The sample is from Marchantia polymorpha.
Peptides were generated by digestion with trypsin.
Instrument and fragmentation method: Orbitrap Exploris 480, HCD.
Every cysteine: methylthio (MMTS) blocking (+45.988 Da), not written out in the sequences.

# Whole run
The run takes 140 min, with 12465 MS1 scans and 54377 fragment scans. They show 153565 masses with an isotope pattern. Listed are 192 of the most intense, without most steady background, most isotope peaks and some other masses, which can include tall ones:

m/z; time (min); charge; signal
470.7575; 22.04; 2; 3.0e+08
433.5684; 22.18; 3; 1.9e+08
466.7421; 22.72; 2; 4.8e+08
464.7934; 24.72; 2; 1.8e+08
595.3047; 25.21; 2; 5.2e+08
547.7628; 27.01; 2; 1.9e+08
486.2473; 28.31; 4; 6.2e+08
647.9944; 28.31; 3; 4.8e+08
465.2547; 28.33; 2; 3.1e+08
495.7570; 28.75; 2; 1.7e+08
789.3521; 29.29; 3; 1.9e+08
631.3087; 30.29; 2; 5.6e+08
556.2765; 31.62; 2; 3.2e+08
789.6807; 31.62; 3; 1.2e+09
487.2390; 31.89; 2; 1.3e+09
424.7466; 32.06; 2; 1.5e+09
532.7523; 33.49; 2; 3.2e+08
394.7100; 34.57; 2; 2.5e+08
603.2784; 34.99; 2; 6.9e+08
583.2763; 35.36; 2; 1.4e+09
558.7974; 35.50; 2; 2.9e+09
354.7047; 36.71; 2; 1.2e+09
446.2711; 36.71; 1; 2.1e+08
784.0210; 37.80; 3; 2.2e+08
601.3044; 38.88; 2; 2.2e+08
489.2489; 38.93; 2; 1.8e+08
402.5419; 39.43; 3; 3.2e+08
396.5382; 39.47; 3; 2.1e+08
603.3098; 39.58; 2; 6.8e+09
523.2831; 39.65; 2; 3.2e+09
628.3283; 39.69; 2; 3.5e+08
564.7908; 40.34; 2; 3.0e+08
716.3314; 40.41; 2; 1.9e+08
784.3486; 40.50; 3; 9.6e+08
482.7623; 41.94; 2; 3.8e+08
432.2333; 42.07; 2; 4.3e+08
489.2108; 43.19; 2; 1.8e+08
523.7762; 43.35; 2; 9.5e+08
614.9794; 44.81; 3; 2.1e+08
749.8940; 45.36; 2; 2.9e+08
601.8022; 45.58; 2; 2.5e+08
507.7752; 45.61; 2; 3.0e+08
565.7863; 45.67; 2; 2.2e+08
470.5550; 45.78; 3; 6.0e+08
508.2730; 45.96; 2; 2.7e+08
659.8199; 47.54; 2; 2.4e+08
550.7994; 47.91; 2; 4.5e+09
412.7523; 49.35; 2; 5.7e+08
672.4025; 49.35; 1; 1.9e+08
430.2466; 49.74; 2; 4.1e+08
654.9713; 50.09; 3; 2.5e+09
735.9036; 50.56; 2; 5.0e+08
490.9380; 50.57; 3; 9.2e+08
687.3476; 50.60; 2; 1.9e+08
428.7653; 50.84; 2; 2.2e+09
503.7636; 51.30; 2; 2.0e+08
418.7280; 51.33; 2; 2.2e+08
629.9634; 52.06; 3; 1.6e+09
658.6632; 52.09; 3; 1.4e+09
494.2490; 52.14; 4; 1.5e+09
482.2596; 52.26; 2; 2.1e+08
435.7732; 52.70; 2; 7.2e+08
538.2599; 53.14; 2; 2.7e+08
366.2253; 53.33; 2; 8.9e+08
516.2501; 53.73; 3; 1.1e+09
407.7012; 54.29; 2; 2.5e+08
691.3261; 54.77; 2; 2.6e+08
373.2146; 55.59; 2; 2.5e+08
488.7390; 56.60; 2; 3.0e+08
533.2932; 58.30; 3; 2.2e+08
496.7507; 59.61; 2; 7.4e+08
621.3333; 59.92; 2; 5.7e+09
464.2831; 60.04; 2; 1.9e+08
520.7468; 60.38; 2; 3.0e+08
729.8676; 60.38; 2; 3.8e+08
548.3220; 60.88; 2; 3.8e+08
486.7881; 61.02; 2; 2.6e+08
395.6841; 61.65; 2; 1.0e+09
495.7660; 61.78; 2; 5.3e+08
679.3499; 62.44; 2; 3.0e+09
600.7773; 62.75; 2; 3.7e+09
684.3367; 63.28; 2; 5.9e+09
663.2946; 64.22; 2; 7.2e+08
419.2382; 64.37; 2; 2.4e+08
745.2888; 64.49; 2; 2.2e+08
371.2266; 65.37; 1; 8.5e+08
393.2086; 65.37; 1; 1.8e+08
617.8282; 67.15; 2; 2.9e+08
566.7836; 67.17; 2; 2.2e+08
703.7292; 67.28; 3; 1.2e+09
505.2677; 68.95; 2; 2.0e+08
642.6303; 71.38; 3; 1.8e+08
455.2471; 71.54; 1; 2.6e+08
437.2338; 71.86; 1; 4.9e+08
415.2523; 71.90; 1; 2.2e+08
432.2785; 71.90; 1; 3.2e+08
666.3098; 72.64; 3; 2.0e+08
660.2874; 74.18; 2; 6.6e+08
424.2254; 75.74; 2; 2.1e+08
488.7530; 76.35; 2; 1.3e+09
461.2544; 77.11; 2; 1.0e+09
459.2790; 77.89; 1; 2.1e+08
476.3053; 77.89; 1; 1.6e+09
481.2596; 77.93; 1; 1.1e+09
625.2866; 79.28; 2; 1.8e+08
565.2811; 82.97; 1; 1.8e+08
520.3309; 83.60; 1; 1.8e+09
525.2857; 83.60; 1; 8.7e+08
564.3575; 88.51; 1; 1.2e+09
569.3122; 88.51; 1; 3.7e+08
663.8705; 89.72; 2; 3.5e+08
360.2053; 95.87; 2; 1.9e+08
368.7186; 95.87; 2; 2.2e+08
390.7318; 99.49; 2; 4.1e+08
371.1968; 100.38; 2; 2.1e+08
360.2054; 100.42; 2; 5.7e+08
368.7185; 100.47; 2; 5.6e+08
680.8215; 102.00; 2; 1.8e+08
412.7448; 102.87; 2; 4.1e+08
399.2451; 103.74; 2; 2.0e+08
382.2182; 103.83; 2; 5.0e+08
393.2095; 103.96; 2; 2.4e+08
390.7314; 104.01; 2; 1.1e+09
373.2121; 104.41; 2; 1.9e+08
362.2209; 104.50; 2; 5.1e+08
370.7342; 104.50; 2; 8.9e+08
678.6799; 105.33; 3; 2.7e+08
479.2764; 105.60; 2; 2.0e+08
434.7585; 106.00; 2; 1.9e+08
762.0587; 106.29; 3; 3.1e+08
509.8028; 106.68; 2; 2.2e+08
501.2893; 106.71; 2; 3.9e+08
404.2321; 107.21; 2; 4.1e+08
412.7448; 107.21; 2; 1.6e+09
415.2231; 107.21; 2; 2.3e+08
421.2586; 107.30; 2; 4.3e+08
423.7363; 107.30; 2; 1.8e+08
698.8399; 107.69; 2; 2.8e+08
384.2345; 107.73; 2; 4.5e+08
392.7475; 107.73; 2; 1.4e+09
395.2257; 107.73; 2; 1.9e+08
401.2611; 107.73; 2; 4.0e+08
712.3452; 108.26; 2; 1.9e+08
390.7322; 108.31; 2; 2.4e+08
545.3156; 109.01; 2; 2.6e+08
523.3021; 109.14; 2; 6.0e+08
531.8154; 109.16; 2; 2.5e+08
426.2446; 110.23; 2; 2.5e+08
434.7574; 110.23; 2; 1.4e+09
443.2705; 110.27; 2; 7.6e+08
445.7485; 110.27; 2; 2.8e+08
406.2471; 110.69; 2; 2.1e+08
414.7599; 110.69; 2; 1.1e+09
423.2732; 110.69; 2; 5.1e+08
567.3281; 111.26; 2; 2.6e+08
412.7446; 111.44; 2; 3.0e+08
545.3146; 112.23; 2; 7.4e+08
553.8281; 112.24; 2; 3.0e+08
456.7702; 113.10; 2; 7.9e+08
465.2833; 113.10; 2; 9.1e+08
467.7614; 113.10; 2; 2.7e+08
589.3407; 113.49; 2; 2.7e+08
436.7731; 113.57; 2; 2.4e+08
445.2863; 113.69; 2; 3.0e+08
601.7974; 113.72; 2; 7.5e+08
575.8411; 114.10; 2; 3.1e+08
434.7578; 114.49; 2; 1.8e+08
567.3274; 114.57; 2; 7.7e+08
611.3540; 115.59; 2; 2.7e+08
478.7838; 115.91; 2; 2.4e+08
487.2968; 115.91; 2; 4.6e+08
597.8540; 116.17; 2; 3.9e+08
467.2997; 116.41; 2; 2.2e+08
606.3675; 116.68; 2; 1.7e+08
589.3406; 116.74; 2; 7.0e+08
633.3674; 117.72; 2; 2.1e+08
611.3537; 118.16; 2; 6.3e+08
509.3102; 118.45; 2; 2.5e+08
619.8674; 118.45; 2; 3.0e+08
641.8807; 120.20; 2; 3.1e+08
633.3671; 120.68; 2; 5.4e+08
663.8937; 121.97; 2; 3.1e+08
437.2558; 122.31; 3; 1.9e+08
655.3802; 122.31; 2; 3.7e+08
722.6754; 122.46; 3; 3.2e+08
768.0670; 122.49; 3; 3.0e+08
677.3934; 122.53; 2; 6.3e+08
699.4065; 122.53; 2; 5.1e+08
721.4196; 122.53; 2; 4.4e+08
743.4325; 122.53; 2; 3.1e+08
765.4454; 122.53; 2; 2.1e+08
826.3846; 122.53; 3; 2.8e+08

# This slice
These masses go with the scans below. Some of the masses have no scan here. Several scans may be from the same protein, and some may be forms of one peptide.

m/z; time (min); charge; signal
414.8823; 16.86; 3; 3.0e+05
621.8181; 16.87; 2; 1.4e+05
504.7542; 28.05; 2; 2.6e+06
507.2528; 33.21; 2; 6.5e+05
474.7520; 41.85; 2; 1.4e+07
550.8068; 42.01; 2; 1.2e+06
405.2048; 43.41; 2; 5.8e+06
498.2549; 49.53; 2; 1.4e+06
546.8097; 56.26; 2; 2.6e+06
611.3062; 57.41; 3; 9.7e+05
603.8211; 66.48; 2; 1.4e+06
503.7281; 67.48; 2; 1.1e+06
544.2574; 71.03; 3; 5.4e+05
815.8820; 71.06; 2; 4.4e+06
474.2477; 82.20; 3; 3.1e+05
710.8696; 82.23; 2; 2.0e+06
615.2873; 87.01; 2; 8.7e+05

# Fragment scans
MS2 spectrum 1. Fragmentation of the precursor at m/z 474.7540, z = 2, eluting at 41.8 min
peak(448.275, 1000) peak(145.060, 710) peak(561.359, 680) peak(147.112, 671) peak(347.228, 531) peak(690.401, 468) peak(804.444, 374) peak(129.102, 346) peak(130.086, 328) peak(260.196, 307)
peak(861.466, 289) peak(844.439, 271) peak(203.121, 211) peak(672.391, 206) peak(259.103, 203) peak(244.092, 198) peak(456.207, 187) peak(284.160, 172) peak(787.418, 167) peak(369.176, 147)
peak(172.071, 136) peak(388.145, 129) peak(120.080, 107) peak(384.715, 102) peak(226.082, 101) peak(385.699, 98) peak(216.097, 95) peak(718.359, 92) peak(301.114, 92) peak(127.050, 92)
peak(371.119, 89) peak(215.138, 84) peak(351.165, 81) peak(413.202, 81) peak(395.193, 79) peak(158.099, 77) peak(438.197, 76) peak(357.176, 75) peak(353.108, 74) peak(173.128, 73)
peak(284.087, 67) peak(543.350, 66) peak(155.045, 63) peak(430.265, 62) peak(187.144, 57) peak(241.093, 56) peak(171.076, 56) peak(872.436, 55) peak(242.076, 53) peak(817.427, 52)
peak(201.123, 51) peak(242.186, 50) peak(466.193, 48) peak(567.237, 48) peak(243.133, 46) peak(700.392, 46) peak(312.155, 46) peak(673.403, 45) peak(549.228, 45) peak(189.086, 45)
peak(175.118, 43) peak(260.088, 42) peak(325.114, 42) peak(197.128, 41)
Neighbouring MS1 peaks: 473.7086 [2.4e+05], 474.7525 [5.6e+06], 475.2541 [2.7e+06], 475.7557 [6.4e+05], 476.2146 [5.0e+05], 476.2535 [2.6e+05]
Explained peaks: y1 +K 147.112, y2 +L 260.196, y3 +S 347.228, y4 +T 448.275, y5 +L 561.359, y6 +E 690.401, y7 +N 804.444, y8 +G 861.466, b2 +SG 145.060, b3 +N 259.103, b4 +E 388.145, y1-H2O 129.102, y1-NH3 130.086, y2-H2O 242.186, y4-H2O 430.265, y5-H2O 543.350, y6-H2O 672.391, y7-NH3 787.418, y8-NH3 844.439, b2-H2O 127.050, b3-H2O 241.093, b3-NH3 242.076, b4-NH3 371.119, TS-H2O internal 171.076, GN internal 172.071, SL-CO internal 173.128, LT-CO internal 187.144, TS internal 189.086, LT-H2O internal 197.128, SL internal 201.123, LT internal 215.138, NE-CO internal 216.097, NE-H2O internal 226.082, EL internal 243.133, NE internal 244.092, GNE internal 301.114, NEL internal 357.176
Sequence: SGNELTSLK 99%

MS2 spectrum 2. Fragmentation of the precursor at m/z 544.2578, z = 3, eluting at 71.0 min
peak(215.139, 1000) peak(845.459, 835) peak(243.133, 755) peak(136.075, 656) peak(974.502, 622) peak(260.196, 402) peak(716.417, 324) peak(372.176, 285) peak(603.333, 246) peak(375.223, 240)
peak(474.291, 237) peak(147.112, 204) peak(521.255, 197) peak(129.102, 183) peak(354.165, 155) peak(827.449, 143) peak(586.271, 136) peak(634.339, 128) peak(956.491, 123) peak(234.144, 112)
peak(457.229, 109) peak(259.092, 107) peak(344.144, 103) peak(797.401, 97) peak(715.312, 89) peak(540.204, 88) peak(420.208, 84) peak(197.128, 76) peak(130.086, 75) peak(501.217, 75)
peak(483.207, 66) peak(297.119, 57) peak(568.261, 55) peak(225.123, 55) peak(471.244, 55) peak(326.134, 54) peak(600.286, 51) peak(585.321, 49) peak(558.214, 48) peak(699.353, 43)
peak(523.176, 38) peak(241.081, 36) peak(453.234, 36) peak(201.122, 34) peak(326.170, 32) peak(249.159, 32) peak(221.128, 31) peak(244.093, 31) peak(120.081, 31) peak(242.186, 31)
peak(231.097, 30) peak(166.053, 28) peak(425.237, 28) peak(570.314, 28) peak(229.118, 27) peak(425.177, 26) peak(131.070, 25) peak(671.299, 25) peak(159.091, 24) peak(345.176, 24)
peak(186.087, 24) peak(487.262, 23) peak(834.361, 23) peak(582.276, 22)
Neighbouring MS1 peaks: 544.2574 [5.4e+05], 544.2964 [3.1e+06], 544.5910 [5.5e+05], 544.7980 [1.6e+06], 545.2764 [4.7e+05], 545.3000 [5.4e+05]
Explained peaks: y1 +K 147.112, y2 +S 234.144, y4 +GE 420.208, y5 +T 521.255, y6 +I 634.339, y7 +Y 797.401, b5 558.214, b6 +I 671.299, b7 +Y 834.361, y1-H2O 129.102, y1-NH3 130.086, y3-H2O 345.176, b3-H2O 297.119, b4-H2O 425.177, b5-H2O 540.204, Y immonium 136.075
Sequence: EGQQDIYYITGESK 99%
Probable co-eluting peptide: IEELEVDIK (2+, m/z 544.30): b2 243.133, y2 260.196, b3 372.176, y3 375.223, y4 474.291, y5 603.333, y6 716.417, y7 845.459, y8 974.502

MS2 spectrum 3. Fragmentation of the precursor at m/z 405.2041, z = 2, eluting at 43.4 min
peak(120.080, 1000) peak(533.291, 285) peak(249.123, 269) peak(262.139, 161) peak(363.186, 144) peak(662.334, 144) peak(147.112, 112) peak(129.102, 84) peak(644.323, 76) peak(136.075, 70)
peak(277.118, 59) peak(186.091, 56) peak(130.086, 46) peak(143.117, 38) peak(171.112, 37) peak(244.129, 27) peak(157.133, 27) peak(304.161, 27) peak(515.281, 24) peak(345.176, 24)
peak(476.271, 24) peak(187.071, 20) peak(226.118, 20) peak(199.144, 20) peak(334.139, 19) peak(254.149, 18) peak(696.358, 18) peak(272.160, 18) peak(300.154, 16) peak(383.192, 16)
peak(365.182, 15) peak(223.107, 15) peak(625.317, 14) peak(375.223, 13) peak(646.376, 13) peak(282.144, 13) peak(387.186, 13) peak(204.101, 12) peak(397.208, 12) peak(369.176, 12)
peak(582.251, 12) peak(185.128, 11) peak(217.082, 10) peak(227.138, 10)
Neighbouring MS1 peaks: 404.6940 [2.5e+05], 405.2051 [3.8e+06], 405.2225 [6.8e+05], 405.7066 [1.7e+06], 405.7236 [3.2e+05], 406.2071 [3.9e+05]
Explained peaks: y1 +K 147.112, y2 +D 262.139, y3 +T 363.186, y4 +L 476.271, y5 +G 533.291, y6 +E 662.334, b2 +FE 277.118, b3 +G 334.139, y1-H2O 129.102, y1-NH3 130.086, y2-H2O 244.129, y3-H2O 345.176, y5-H2O 515.281, y6-H2O 644.323, a2 249.123, GL-CO internal 143.117, GL internal 171.112, EG internal 187.071, TD internal 217.082, EGL-H2O internal 282.144, EGL internal 300.154, GLTD internal 387.186, F immonium 120.080
Sequence: FEGLTDK 99%
Probable co-eluting peptide: LASYLDK (2+, m/z 405.22): b2 185.128, b3 272.160, y3 375.223, y5 625.317, y6 696.358

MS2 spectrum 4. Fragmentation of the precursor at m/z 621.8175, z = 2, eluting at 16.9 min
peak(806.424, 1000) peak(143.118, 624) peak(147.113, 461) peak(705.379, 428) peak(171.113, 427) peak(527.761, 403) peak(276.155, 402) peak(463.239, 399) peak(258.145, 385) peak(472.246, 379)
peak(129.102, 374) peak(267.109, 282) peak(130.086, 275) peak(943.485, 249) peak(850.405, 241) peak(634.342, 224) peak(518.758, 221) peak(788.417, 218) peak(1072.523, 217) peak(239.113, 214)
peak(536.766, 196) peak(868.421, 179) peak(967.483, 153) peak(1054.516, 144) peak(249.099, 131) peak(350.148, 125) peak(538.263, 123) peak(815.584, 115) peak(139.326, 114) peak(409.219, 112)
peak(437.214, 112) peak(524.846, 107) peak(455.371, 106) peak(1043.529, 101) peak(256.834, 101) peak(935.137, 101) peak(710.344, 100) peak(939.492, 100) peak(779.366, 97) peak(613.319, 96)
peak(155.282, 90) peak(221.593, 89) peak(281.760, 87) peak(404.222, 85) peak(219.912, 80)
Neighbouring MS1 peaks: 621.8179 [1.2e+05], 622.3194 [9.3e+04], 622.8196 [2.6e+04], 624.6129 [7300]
Explained peaks: y1 +K 147.113, y2 +E 276.155, y6 634.342, y7 +A 705.379, y8 +T 806.424, y9 +H 943.485, y9^2 472.246, y10 +E 1072.523, y10^2 536.766, b2 +AV 171.113, b4 +EH 437.214, b5 +T 538.263, b7 +AT 710.344, b9 +TG 868.421, b10 +V 967.483, y1-H2O 129.102, y1-NH3 130.086, y2-H2O 258.145, y8-H2O 788.417, y9-H2O^2 463.239, y10-H2O 1054.516, y10-H2O^2 527.761, b9-H2O 850.405, a2 143.118, a4 409.219, a10 939.492, HT internal 239.113, EH-H2O internal 249.099, EH internal 267.109
Sequence: AVEHTATTGVEK 99%

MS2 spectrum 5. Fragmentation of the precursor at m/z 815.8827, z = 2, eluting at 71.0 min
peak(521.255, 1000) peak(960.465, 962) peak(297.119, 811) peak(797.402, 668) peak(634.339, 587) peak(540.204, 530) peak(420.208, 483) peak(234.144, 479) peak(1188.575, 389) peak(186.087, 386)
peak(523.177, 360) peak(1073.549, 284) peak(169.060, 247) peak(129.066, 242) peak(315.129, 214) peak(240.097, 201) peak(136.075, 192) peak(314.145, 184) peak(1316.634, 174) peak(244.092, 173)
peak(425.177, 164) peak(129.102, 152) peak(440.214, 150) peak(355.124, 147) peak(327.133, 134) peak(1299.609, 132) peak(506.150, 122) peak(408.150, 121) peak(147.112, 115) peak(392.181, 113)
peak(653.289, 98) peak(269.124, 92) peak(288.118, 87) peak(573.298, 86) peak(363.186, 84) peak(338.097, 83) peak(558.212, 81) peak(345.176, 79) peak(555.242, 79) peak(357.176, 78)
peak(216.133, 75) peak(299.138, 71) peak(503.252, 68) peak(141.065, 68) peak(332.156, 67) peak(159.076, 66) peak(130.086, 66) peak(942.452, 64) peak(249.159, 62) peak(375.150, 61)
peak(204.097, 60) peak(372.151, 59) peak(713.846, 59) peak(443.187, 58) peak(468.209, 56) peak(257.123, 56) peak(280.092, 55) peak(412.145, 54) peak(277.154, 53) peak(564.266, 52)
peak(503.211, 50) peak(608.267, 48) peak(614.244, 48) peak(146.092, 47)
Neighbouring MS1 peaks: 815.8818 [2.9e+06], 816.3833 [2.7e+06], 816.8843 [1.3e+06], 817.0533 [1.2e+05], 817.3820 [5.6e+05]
Same neutral mass as scan 2, in a different charge state and at about the same time. Shared peaks include scan 2's b5, y1, y2, y4, y5, y6 and y7.
Explained peaks: y1 +K 147.112, y2 +S 234.144, y3 +E 363.186, y4 +G 420.208, y5 +T 521.255, y6 +I 634.339, y7 +Y 797.402, y8 +Y 960.465, y9 +I 1073.549, y10 +D 1188.575, y11 +Q 1316.634, b3 +EGQ 315.129, b4 +Q 443.187, b5 +D 558.212, y1-H2O 129.102, y1-NH3 130.086, y2-H2O 216.133, y3-H2O 345.176, y8-H2O 942.452, y11-NH3 1299.609, y12-H2O^2 713.846, b2-H2O 169.060, b3-H2O 297.119, b4-H2O 425.177, b5-H2O 540.204, b6-H2O 653.289, a2 159.076, GQ internal 186.087, QD internal 244.092, IY-CO internal 249.159, QQ internal 257.123, IY internal 277.154, TGE internal 288.118, YY-CO internal 299.138, GQQ internal 314.145, YY internal 327.133, QDI internal 357.176, QQD internal 372.151, TGES internal 375.150, DIY internal 392.181, IYY internal 440.214, DIYY internal 555.242, Y immonium 136.075
Sequence: EGQQDIYYITGESK 99%

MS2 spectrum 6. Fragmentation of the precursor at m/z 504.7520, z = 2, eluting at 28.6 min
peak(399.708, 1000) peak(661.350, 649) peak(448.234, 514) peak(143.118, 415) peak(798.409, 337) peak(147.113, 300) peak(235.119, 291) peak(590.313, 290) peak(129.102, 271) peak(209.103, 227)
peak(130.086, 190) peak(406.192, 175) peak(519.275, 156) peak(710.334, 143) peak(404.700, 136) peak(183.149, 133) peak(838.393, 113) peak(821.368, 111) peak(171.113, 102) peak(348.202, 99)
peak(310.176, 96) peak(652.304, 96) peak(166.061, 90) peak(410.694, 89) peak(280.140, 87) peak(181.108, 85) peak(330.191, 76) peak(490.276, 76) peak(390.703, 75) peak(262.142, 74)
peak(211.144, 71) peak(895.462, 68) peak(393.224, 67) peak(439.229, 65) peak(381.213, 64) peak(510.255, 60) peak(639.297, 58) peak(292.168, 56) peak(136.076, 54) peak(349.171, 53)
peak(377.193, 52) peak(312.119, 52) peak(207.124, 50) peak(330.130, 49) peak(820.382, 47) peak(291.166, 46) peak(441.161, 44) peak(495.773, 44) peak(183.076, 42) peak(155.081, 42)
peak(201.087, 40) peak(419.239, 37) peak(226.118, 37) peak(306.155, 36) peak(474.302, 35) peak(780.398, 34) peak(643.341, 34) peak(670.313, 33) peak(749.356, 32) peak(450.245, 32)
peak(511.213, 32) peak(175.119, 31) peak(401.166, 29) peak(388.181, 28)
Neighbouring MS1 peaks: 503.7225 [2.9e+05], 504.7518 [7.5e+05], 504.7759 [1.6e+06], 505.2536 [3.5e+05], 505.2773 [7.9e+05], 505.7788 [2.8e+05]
Explained peaks: y1 +K 147.113, y2 +Y 310.176, y3 +A 381.213, y4 +E 510.255, y5 +E 639.297, y6 +A 710.334, y7 +Q 838.393, b2 +AV 171.113, y1-H2O 129.102, y1-NH3 130.086, y7-H2O 820.382, y7-NH3 821.368, y7-H2O^2 410.694, a2 143.118, AEE-H2O internal 312.119, AEE internal 330.130, AEEA internal 401.166, Y immonium 136.076
Sequence: AVQAEEAYK 99%
Probable co-eluting peptide: LPHAAIGSDK (2+, m/z 504.78): b2 211.144, b3 348.202, y3 349.171, y4 406.192, b4 419.239, b5 490.276, y5 519.275, y6 590.313, y7 661.350, y8 798.409, y9 895.462

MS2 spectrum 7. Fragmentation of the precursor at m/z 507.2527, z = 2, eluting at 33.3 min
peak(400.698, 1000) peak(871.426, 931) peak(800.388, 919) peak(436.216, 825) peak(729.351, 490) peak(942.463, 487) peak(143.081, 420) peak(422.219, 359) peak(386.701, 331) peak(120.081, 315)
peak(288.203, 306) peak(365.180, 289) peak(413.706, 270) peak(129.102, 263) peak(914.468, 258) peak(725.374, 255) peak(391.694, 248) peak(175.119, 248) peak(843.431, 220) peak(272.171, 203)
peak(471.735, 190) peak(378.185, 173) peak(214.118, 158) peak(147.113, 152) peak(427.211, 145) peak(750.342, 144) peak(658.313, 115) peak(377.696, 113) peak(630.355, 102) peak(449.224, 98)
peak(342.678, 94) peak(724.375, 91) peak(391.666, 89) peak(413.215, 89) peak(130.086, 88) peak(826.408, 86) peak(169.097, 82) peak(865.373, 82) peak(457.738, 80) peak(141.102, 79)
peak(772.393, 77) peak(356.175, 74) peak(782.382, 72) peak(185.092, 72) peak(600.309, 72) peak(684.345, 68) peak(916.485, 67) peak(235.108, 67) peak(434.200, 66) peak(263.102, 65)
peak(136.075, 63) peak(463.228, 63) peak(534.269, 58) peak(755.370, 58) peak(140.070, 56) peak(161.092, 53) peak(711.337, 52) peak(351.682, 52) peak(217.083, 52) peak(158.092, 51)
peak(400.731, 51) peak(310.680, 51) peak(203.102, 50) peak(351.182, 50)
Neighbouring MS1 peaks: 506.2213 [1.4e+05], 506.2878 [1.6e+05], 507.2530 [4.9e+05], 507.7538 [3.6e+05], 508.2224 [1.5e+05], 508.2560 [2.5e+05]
Explained peaks: y1 +R 175.119, y6 658.313, y7 +A 729.351, y7^2 365.180, y8 +A 800.388, y8^2 400.698, y9 +A 871.426, y9^2 436.216, y10 +A 942.463, y10^2 471.735, b2 +AA 143.081, b3 +A 214.118, y1-NH3 158.092, y7-H2O 711.337, y7-H2O^2 356.175, y8-H2O 782.382, y8-H2O^2 391.694, y9-H2O^2 427.211
Sequence: AAAAAAAEPDR 99%

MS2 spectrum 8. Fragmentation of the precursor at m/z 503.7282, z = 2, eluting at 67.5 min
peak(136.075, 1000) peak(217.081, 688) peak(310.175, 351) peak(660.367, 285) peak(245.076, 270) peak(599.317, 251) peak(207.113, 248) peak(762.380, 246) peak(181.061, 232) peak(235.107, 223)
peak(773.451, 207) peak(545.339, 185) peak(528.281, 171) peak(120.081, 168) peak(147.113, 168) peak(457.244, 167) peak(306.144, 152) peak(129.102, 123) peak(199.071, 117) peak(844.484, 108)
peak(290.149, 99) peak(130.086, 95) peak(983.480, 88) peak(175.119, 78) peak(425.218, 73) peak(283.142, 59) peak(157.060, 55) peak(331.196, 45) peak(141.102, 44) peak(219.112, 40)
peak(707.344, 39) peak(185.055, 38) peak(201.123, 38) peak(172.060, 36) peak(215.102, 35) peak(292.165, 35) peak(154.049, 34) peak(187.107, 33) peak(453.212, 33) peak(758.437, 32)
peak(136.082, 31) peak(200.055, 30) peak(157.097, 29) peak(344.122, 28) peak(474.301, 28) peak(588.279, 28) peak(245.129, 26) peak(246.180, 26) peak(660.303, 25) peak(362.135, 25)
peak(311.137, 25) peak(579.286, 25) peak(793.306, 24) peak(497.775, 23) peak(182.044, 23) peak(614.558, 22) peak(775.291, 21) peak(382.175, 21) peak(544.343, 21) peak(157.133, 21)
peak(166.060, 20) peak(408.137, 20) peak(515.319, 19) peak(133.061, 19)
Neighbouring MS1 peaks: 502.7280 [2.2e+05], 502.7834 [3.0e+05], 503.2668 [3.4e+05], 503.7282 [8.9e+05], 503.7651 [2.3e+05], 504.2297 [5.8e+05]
Explained peaks: y1 +K 147.113, y2 +Y 310.175, y3 +F 457.244, y4 +A 528.281, y5 +A 599.317, y6 +Y 762.380, b2 +DE 245.076, b3 +Y 408.137, y1-H2O 129.102, y1-NH3 130.086, y2-H2O 292.165, a2 217.081, YA-CO internal 207.113, AF internal 219.112, YA internal 235.107, FY-CO internal 283.142, AAF internal 290.149, YAA internal 306.144, FY internal 311.137, AFY internal 382.175, YAAF internal 453.212, F immonium 120.081, Y immonium 136.075
Sequence: DEYAAFYK 99%

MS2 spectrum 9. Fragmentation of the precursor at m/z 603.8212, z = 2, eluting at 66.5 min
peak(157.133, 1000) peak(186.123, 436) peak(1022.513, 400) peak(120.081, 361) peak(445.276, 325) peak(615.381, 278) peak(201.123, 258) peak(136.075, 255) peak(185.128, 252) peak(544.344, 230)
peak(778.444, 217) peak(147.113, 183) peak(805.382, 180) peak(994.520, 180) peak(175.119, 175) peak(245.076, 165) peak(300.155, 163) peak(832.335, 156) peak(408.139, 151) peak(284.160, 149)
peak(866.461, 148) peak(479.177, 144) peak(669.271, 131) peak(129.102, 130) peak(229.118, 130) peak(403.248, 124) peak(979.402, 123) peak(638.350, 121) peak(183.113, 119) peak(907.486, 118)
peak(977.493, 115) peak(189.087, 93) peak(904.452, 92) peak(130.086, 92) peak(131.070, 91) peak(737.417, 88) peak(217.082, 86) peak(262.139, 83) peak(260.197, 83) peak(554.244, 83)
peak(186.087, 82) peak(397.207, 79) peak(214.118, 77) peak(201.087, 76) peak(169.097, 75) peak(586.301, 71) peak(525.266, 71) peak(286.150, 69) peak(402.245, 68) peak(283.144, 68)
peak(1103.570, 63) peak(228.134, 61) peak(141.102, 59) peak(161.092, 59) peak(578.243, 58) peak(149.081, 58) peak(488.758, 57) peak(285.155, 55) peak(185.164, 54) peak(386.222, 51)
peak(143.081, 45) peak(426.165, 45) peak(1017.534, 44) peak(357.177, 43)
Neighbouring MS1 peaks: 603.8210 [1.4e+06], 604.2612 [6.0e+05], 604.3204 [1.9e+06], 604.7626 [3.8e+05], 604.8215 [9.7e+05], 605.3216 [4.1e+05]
Explained peaks: y1 +K 147.113, y2 +L 260.197, y4 +GQ 445.276, y5 +V 544.344, y6 +A 615.381, y7 +Y 778.444, y8 +E 907.486, y9 +D 1022.513, b2 +AI 185.128, b3 +D 300.155, y1-H2O 129.102, y1-NH3 130.086, a2 157.133, AVG internal 228.134, VGQ internal 285.155, DEY internal 408.139, DEYA internal 479.177, Y immonium 136.075
Sequence: AIDEYAVGQLK 99%

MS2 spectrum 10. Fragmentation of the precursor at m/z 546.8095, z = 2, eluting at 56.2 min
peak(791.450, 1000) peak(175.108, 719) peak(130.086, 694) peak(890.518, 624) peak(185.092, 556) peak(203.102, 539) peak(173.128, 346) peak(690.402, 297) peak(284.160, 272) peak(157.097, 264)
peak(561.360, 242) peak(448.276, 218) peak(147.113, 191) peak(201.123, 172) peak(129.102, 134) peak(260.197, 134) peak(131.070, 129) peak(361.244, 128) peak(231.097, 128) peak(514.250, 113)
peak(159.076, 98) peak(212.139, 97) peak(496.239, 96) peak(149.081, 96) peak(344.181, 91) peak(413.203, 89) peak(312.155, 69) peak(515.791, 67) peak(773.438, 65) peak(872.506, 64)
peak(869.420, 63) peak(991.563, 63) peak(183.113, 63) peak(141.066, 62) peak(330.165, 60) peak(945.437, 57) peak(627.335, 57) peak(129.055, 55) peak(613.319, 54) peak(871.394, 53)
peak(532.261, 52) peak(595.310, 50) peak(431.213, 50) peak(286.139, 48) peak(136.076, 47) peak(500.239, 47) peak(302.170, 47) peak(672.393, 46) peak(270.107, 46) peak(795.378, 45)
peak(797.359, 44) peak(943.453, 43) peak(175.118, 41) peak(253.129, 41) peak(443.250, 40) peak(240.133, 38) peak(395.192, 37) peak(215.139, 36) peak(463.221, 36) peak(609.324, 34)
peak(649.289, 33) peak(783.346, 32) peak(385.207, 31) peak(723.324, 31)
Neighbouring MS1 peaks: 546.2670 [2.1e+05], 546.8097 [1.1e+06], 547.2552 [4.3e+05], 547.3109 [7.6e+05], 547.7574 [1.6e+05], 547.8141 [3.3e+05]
Explained peaks: y1 +K 147.113, y2 +I 260.197, y3 +T 361.244, y4 +S 448.276, y5 +L 561.360, y6 +E 690.402, y7 +T 791.450, y8 +V 890.518, y9 +T 991.563, b2 +TT 203.102, b3 +V 302.170, b5 +TE 532.261, y1-H2O 129.102, y1-NH3 130.086, y6-H2O 672.393, y7-H2O 773.438, y8-H2O 872.506, b2-H2O 185.092, b3-H2O 284.160, b4-H2O 385.207, b5-H2O 514.250, b6-H2O 627.335, a2 175.108, TV-CO internal 173.128, TV-H2O internal 183.113, TV internal 201.123, TI internal 215.139, TE internal 231.097, VTE-H2O internal 312.155, VTE internal 330.165, TEL internal 344.181, TVTE internal 431.213, VTEL internal 443.250
Sequence: TTVTELSTIK 99%

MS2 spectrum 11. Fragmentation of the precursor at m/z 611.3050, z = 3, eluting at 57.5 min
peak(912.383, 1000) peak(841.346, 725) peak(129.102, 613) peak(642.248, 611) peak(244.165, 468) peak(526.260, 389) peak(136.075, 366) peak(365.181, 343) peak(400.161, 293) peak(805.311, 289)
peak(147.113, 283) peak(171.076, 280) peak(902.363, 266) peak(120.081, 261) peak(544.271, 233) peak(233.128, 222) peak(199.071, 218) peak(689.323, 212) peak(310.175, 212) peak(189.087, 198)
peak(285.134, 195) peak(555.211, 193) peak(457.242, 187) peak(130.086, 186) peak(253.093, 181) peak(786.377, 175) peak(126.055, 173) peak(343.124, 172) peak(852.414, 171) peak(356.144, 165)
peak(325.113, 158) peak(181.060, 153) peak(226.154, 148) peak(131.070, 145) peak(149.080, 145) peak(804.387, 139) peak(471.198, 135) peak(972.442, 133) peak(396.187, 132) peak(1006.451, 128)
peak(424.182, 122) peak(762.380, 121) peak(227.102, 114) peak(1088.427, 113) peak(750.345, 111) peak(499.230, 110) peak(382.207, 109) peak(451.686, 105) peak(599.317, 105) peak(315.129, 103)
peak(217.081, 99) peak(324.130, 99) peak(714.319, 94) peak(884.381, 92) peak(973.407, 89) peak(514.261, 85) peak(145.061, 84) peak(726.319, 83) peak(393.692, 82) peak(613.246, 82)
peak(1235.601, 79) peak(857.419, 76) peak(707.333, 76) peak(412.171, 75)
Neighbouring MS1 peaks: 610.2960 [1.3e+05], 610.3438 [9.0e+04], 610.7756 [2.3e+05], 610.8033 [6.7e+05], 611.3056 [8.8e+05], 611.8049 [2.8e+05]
Against scan 8, the neutral mass is about 825.45 Da heavier. Recurring here: scan 8's y1, y2, y3, y5 and y6.
Explained peaks: y1 +K 147.113, y2 +Y 310.175, y3 +F 457.242, y5 +AA 599.317, y6 +Y 762.380, y8 +DE 1006.451, y10 +TK 1235.601, y14^2 852.414, b2 +KP 226.154, y1-H2O 129.102, y1-NH3 130.086, F immonium 120.081, Y immonium 136.075
Sequence: KPEEITKDEYAAFYK 99%

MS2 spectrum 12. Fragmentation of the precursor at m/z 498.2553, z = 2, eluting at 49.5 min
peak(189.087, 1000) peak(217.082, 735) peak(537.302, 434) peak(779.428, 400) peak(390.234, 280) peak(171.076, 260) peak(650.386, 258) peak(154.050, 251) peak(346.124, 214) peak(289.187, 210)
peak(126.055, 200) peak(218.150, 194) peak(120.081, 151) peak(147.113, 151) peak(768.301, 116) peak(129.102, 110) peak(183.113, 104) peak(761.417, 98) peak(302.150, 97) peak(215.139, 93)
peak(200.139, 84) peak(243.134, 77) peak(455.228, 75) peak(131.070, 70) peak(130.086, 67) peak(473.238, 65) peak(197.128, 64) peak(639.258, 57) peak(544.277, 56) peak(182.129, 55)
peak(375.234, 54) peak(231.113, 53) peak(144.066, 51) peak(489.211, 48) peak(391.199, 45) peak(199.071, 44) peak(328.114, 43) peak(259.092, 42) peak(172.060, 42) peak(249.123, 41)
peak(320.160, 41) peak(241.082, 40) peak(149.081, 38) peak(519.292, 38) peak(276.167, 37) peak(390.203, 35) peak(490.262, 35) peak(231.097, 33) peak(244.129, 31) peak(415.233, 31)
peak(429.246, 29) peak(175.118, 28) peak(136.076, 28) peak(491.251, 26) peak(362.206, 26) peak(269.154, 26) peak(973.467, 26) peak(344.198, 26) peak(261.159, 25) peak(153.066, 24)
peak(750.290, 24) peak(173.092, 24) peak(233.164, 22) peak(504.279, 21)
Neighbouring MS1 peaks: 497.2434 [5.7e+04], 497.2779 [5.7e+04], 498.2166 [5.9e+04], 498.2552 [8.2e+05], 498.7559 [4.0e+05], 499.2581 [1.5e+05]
Explained peaks: y1 +K 147.113, y2 +A 218.150, y3 +A 289.187, y4 +T 390.234, y5 +F 537.302, y5^2 269.154, y6 +I 650.386, y7 +E 779.428, b2 +SE 217.082, b3 +E 346.124, y1-H2O 129.102, y1-NH3 130.086, y2-H2O 200.139, y5-H2O 519.292, y7-H2O 761.417, b2-H2O 199.071, b3-H2O 328.114, a2 189.087, TA internal 173.092, EI-CO internal 215.139, EE-CO internal 231.097, FT-H2O internal 231.113, IF-CO internal 233.164, EE-H2O internal 241.082, EI internal 243.134, TAA internal 244.129, FT internal 249.123, EE internal 259.092, IF internal 261.159, FTA-H2O internal 302.150, FTA internal 320.160, IFT-H2O internal 344.198, IFT internal 362.206, EIF internal 390.203, FTAA internal 391.199, EIFT internal 491.251, F immonium 120.081
Sequence: SEEIFTAAK 99%

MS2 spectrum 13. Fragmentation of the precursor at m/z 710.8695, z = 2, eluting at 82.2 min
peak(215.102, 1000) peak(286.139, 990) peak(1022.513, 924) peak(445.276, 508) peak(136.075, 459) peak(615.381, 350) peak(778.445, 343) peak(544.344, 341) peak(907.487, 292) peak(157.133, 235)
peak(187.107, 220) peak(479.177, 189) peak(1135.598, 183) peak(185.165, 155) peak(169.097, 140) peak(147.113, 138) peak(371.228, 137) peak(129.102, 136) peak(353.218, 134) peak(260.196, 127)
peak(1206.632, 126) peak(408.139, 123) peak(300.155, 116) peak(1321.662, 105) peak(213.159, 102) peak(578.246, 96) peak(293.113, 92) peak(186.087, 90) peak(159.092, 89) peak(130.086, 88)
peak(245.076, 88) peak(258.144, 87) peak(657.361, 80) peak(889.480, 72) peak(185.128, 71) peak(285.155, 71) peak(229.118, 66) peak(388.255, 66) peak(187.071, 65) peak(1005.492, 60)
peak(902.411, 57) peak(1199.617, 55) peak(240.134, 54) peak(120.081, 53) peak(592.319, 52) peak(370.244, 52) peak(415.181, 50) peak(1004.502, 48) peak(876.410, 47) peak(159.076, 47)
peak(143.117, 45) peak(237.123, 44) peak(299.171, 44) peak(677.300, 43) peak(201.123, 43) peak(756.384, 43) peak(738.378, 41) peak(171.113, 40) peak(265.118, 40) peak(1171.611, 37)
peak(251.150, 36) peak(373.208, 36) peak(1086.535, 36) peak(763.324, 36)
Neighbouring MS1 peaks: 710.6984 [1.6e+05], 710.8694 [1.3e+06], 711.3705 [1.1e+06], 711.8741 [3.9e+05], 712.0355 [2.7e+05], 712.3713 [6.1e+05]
Relative to scan 9, this peptide measures about 214.10 Da heavier. Recurring here: that scan's y1, y2, y4, y5, y6, y7, y8 and y9.
Explained peaks: y1 +K 147.113, y2 +L 260.196, y3 +Q 388.255, y4 +G 445.276, y5 +V 544.344, y6 +A 615.381, y7 +Y 778.445, y8 +E 907.487, y9 +D 1022.513, y10 +I 1135.598, y11 +A 1206.632, y12 +D 1321.662, b2 +VD 215.102, b3 +A 286.139, y1-H2O 129.102, y1-NH3 130.086, y3-H2O 370.244, y3-NH3 371.228, y8-H2O 889.480, y9-H2O 1004.502, y9-NH3 1005.492, a2 187.107, a3 258.144, AV-CO internal 143.117, AI-CO internal 157.133, DA-CO internal 159.076, AV internal 171.113, AI internal 185.128, GQ internal 186.087, DA internal 187.071, ID-CO internal 201.123, ID internal 229.118, DE internal 245.076, EY-CO internal 265.118, VGQ internal 285.155, EY internal 293.113, GQL internal 299.171, DAI internal 300.155, DEY internal 408.139, DAID internal 415.181, DEYA internal 479.177, Y immonium 136.075
Sequence: VDAIDEYAVGQLK 99%

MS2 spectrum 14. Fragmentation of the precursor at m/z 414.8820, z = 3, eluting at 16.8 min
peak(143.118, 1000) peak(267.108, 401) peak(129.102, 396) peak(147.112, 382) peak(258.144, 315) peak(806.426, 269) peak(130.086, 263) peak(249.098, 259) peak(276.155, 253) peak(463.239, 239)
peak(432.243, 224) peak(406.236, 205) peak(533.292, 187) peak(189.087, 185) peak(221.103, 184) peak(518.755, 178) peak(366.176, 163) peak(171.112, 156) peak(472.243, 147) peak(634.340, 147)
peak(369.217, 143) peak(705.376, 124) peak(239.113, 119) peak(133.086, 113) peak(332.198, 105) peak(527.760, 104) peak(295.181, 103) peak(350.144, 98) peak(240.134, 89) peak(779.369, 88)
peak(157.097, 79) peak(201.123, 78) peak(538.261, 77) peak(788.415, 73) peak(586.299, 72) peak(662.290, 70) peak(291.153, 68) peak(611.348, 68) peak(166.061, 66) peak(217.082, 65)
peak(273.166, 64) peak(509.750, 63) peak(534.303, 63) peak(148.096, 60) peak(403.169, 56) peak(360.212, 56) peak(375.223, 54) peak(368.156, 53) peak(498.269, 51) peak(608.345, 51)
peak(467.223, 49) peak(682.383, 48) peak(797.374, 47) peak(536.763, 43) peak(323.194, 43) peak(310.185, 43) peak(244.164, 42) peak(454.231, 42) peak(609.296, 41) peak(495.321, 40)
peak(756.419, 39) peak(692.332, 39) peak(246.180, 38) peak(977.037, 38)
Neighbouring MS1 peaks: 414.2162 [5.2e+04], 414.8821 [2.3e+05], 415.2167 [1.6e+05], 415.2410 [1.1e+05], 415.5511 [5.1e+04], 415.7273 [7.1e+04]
Same neutral mass as scan 4, in a different charge state and at about the same time. Recurring here: that scan's b5, y1, y2, y6, y7, y8, y9^2 and y10^2.
Explained peaks: y1 +K 147.112, y2 +E 276.155, y3 +V 375.223, y4 +G 432.243, y5 +T 533.292, y6 +T 634.340, y7 +A 705.376, y8 +T 806.426, y9^2 +H 472.243, y10^2 +E 536.763, y11^2 +V 586.299, b2 +AV 171.112, b5 +EHT 538.261, b6 +A 609.296, y1-H2O 129.102, y1-NH3 130.086, y2-H2O 258.144, y8-H2O 788.415, y9-H2O^2 463.239, y10-H2O^2 527.760, b7-H2O 692.332, a2 143.118, GV internal 157.097, HT-H2O internal 221.103, HT internal 239.113, EH-H2O internal 249.098, EH internal 267.108, EHT-H2O internal 350.144, VEH internal 366.176, EHT internal 368.156, VEHT internal 467.223
Sequence: AVEHTATTGVEK 99%

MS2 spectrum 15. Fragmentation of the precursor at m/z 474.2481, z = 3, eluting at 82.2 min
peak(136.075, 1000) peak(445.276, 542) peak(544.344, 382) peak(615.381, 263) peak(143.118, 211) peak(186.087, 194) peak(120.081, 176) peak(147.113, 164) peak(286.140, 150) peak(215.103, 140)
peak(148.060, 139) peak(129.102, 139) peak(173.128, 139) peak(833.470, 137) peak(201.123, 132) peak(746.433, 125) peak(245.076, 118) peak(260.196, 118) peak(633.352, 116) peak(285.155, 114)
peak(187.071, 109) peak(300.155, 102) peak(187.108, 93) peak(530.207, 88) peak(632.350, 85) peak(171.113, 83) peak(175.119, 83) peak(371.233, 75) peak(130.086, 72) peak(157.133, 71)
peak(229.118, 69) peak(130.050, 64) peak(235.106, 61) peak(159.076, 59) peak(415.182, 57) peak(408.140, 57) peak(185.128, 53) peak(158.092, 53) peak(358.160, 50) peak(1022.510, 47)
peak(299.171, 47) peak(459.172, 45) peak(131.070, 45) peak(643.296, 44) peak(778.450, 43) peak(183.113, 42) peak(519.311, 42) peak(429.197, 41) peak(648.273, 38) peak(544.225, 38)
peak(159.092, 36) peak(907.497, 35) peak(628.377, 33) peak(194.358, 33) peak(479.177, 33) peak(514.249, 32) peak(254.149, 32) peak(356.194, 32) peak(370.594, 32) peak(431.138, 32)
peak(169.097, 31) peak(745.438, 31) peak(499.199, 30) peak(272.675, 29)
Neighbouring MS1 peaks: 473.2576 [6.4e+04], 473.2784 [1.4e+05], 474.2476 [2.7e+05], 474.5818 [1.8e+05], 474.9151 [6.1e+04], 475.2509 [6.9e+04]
Same neutral mass as scan 13, in a different charge state and at about the same time. Recurring here: scan 13's y1, y2, y4, y5, y6, y7, y8 and y9.
Explained peaks: y1 +K 147.113, y2 +L 260.196, y4 +GQ 445.276, y5 +V 544.344, y5^2 272.675, y6 +A 615.381, y7 +Y 778.450, y8 +E 907.497, y9 +D 1022.510, b2 +VD 215.103, b3 +A 286.140, b5 +ID 514.249, b6 +E 643.296, y1-H2O 129.102, y1-NH3 130.086, y3-NH3 371.233, a2 187.108, AV-CO internal 143.118, AI-CO internal 157.133, GQ-CO internal 158.092, DA-CO internal 159.076, AV internal 171.113, AI internal 185.128, GQ internal 186.087, DA internal 187.071, ID-CO internal 201.123, ID internal 229.118, YA internal 235.106, DE internal 245.076, VGQ internal 285.155, GQL internal 299.171, DAI internal 300.155, AVGQ internal 356.194, IDE internal 358.160, DEY internal 408.140, DAID internal 415.182, AIDE internal 429.197, DEYA internal 479.177, Y immonium 136.075
Sequence: VDAIDEYAVGQLK 99%

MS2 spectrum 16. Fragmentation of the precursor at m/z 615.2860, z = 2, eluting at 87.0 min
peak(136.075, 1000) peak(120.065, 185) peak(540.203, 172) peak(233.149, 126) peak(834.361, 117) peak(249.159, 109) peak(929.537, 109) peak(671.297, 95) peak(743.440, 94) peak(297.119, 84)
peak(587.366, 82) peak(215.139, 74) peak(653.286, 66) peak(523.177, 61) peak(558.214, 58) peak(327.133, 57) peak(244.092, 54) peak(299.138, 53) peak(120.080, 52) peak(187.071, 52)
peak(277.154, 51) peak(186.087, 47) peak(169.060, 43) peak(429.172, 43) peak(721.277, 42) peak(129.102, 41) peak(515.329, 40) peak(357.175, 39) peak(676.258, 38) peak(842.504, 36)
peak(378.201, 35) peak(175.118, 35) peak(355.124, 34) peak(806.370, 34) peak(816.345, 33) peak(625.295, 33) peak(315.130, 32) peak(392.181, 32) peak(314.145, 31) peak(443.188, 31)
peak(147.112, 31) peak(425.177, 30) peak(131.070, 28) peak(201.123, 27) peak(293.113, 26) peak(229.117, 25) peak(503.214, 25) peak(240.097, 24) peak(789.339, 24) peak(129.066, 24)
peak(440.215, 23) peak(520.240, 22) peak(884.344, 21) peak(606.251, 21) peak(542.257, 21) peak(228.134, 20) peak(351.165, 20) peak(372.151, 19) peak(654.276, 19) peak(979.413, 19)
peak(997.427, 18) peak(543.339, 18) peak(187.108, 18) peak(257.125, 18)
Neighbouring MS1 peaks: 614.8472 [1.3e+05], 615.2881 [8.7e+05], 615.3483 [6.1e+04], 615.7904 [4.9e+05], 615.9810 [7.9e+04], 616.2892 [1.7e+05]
Relative to scan 5, the neutral mass is about 401.19 Da lighter. Recurring here: that scan's b3, b4 and b5. Shifted by that mass: scan 5's y5 to 120.065 (y1 here), y6 to 233.149 (y2 here).
Explained peaks: y1 +T 120.065, y2 +I 233.149, b2 +EG 187.071, b3 +Q 315.130, b4 +Q 443.188, b5 +D 558.214, b6 +I 671.297, b7 +Y 834.361, b8 +Y 997.427, y2-H2O 215.139, y3-H2O 378.201, b2-H2O 169.060, b3-H2O 297.119, b4-H2O 425.177, b5-H2O 540.203, b6-H2O 653.286, b6-NH3 654.276, b7-H2O 816.345, b8-H2O 979.413, a7 806.370, GQ internal 186.087, DI-CO internal 201.123, DI internal 229.117, QD internal 244.092, IY-CO internal 249.159, QQ internal 257.125, IY internal 277.154, YY-CO internal 299.138, GQQ internal 314.145, YY internal 327.133, QDI internal 357.175, QQD internal 372.151, DIY internal 392.181, GQQD internal 429.172, IYY internal 440.215, QDIY internal 520.240, Y immonium 136.075
Sequence: EGQQDIYYIT 99%

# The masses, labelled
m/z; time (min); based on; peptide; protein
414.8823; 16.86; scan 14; AVEHTATTGVEK; Cation/H+ exchanger transmembrane domain-containing protein (A0A176WS88)
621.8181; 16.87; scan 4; AVEHTATTGVEK; Cation/H+ exchanger transmembrane domain-containing protein (A0A176WS88)
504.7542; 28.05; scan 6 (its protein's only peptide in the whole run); AVQAEEAYK; RAB6-interacting golgin (A0A176VN67) (rests on one peptide)
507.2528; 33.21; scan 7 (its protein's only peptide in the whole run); AAAAAAAEPDR; Uncharacterized protein (A0A176WIY5) (rests on one peptide)
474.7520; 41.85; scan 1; SGNELTSLK; Histidine kinase/HSP90-like ATPase domain-containing protein (A0A176WK91)
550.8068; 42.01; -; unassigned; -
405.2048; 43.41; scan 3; FEGLTDK; Histidine kinase/HSP90-like ATPase domain-containing protein (A0A176WK91)
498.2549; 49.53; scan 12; SEEIFTAAK; glutamate-1-semialdehyde 2,1-aminomutase (A0A2R6WG96)
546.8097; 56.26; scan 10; TTVTELSTIK; BTB domain-containing protein (A0A176WM81)
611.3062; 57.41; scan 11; KPEEITKDEYAAFYK; Histidine kinase/HSP90-like ATPase domain-containing protein (A0A176WK91)
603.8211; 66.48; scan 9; AIDEYAVGQLK; Histidine kinase/HSP90-like ATPase domain-containing protein (A0A176WK91)
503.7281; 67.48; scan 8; DEYAAFYK; Histidine kinase/HSP90-like ATPase domain-containing protein (A0A176WK91)
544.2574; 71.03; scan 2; EGQQDIYYITGESK; Histidine kinase/HSP90-like ATPase domain-containing protein (A0A176WK91)
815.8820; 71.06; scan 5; EGQQDIYYITGESK; Histidine kinase/HSP90-like ATPase domain-containing protein (A0A176WK91)
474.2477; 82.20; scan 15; VDAIDEYAVGQLK; Histidine kinase/HSP90-like ATPase domain-containing protein (A0A176WK91)
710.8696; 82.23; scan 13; VDAIDEYAVGQLK; Histidine kinase/HSP90-like ATPase domain-containing protein (A0A176WK91)
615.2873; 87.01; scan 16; EGQQDIYYIT; Histidine kinase/HSP90-like ATPase domain-containing protein (A0A176WK91)

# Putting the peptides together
- Scans 1, 2, 3, 5, 8, 9, 11, 13, 15 and 16: 8 peptides of Histidine kinase/HSP90-like ATPase domain-containing protein (AXG93_4689s1050, A0A176WK91). These scans cover residues 54-60, 275-289, 445-453, 461-474 and 497-509 of its 703 residues.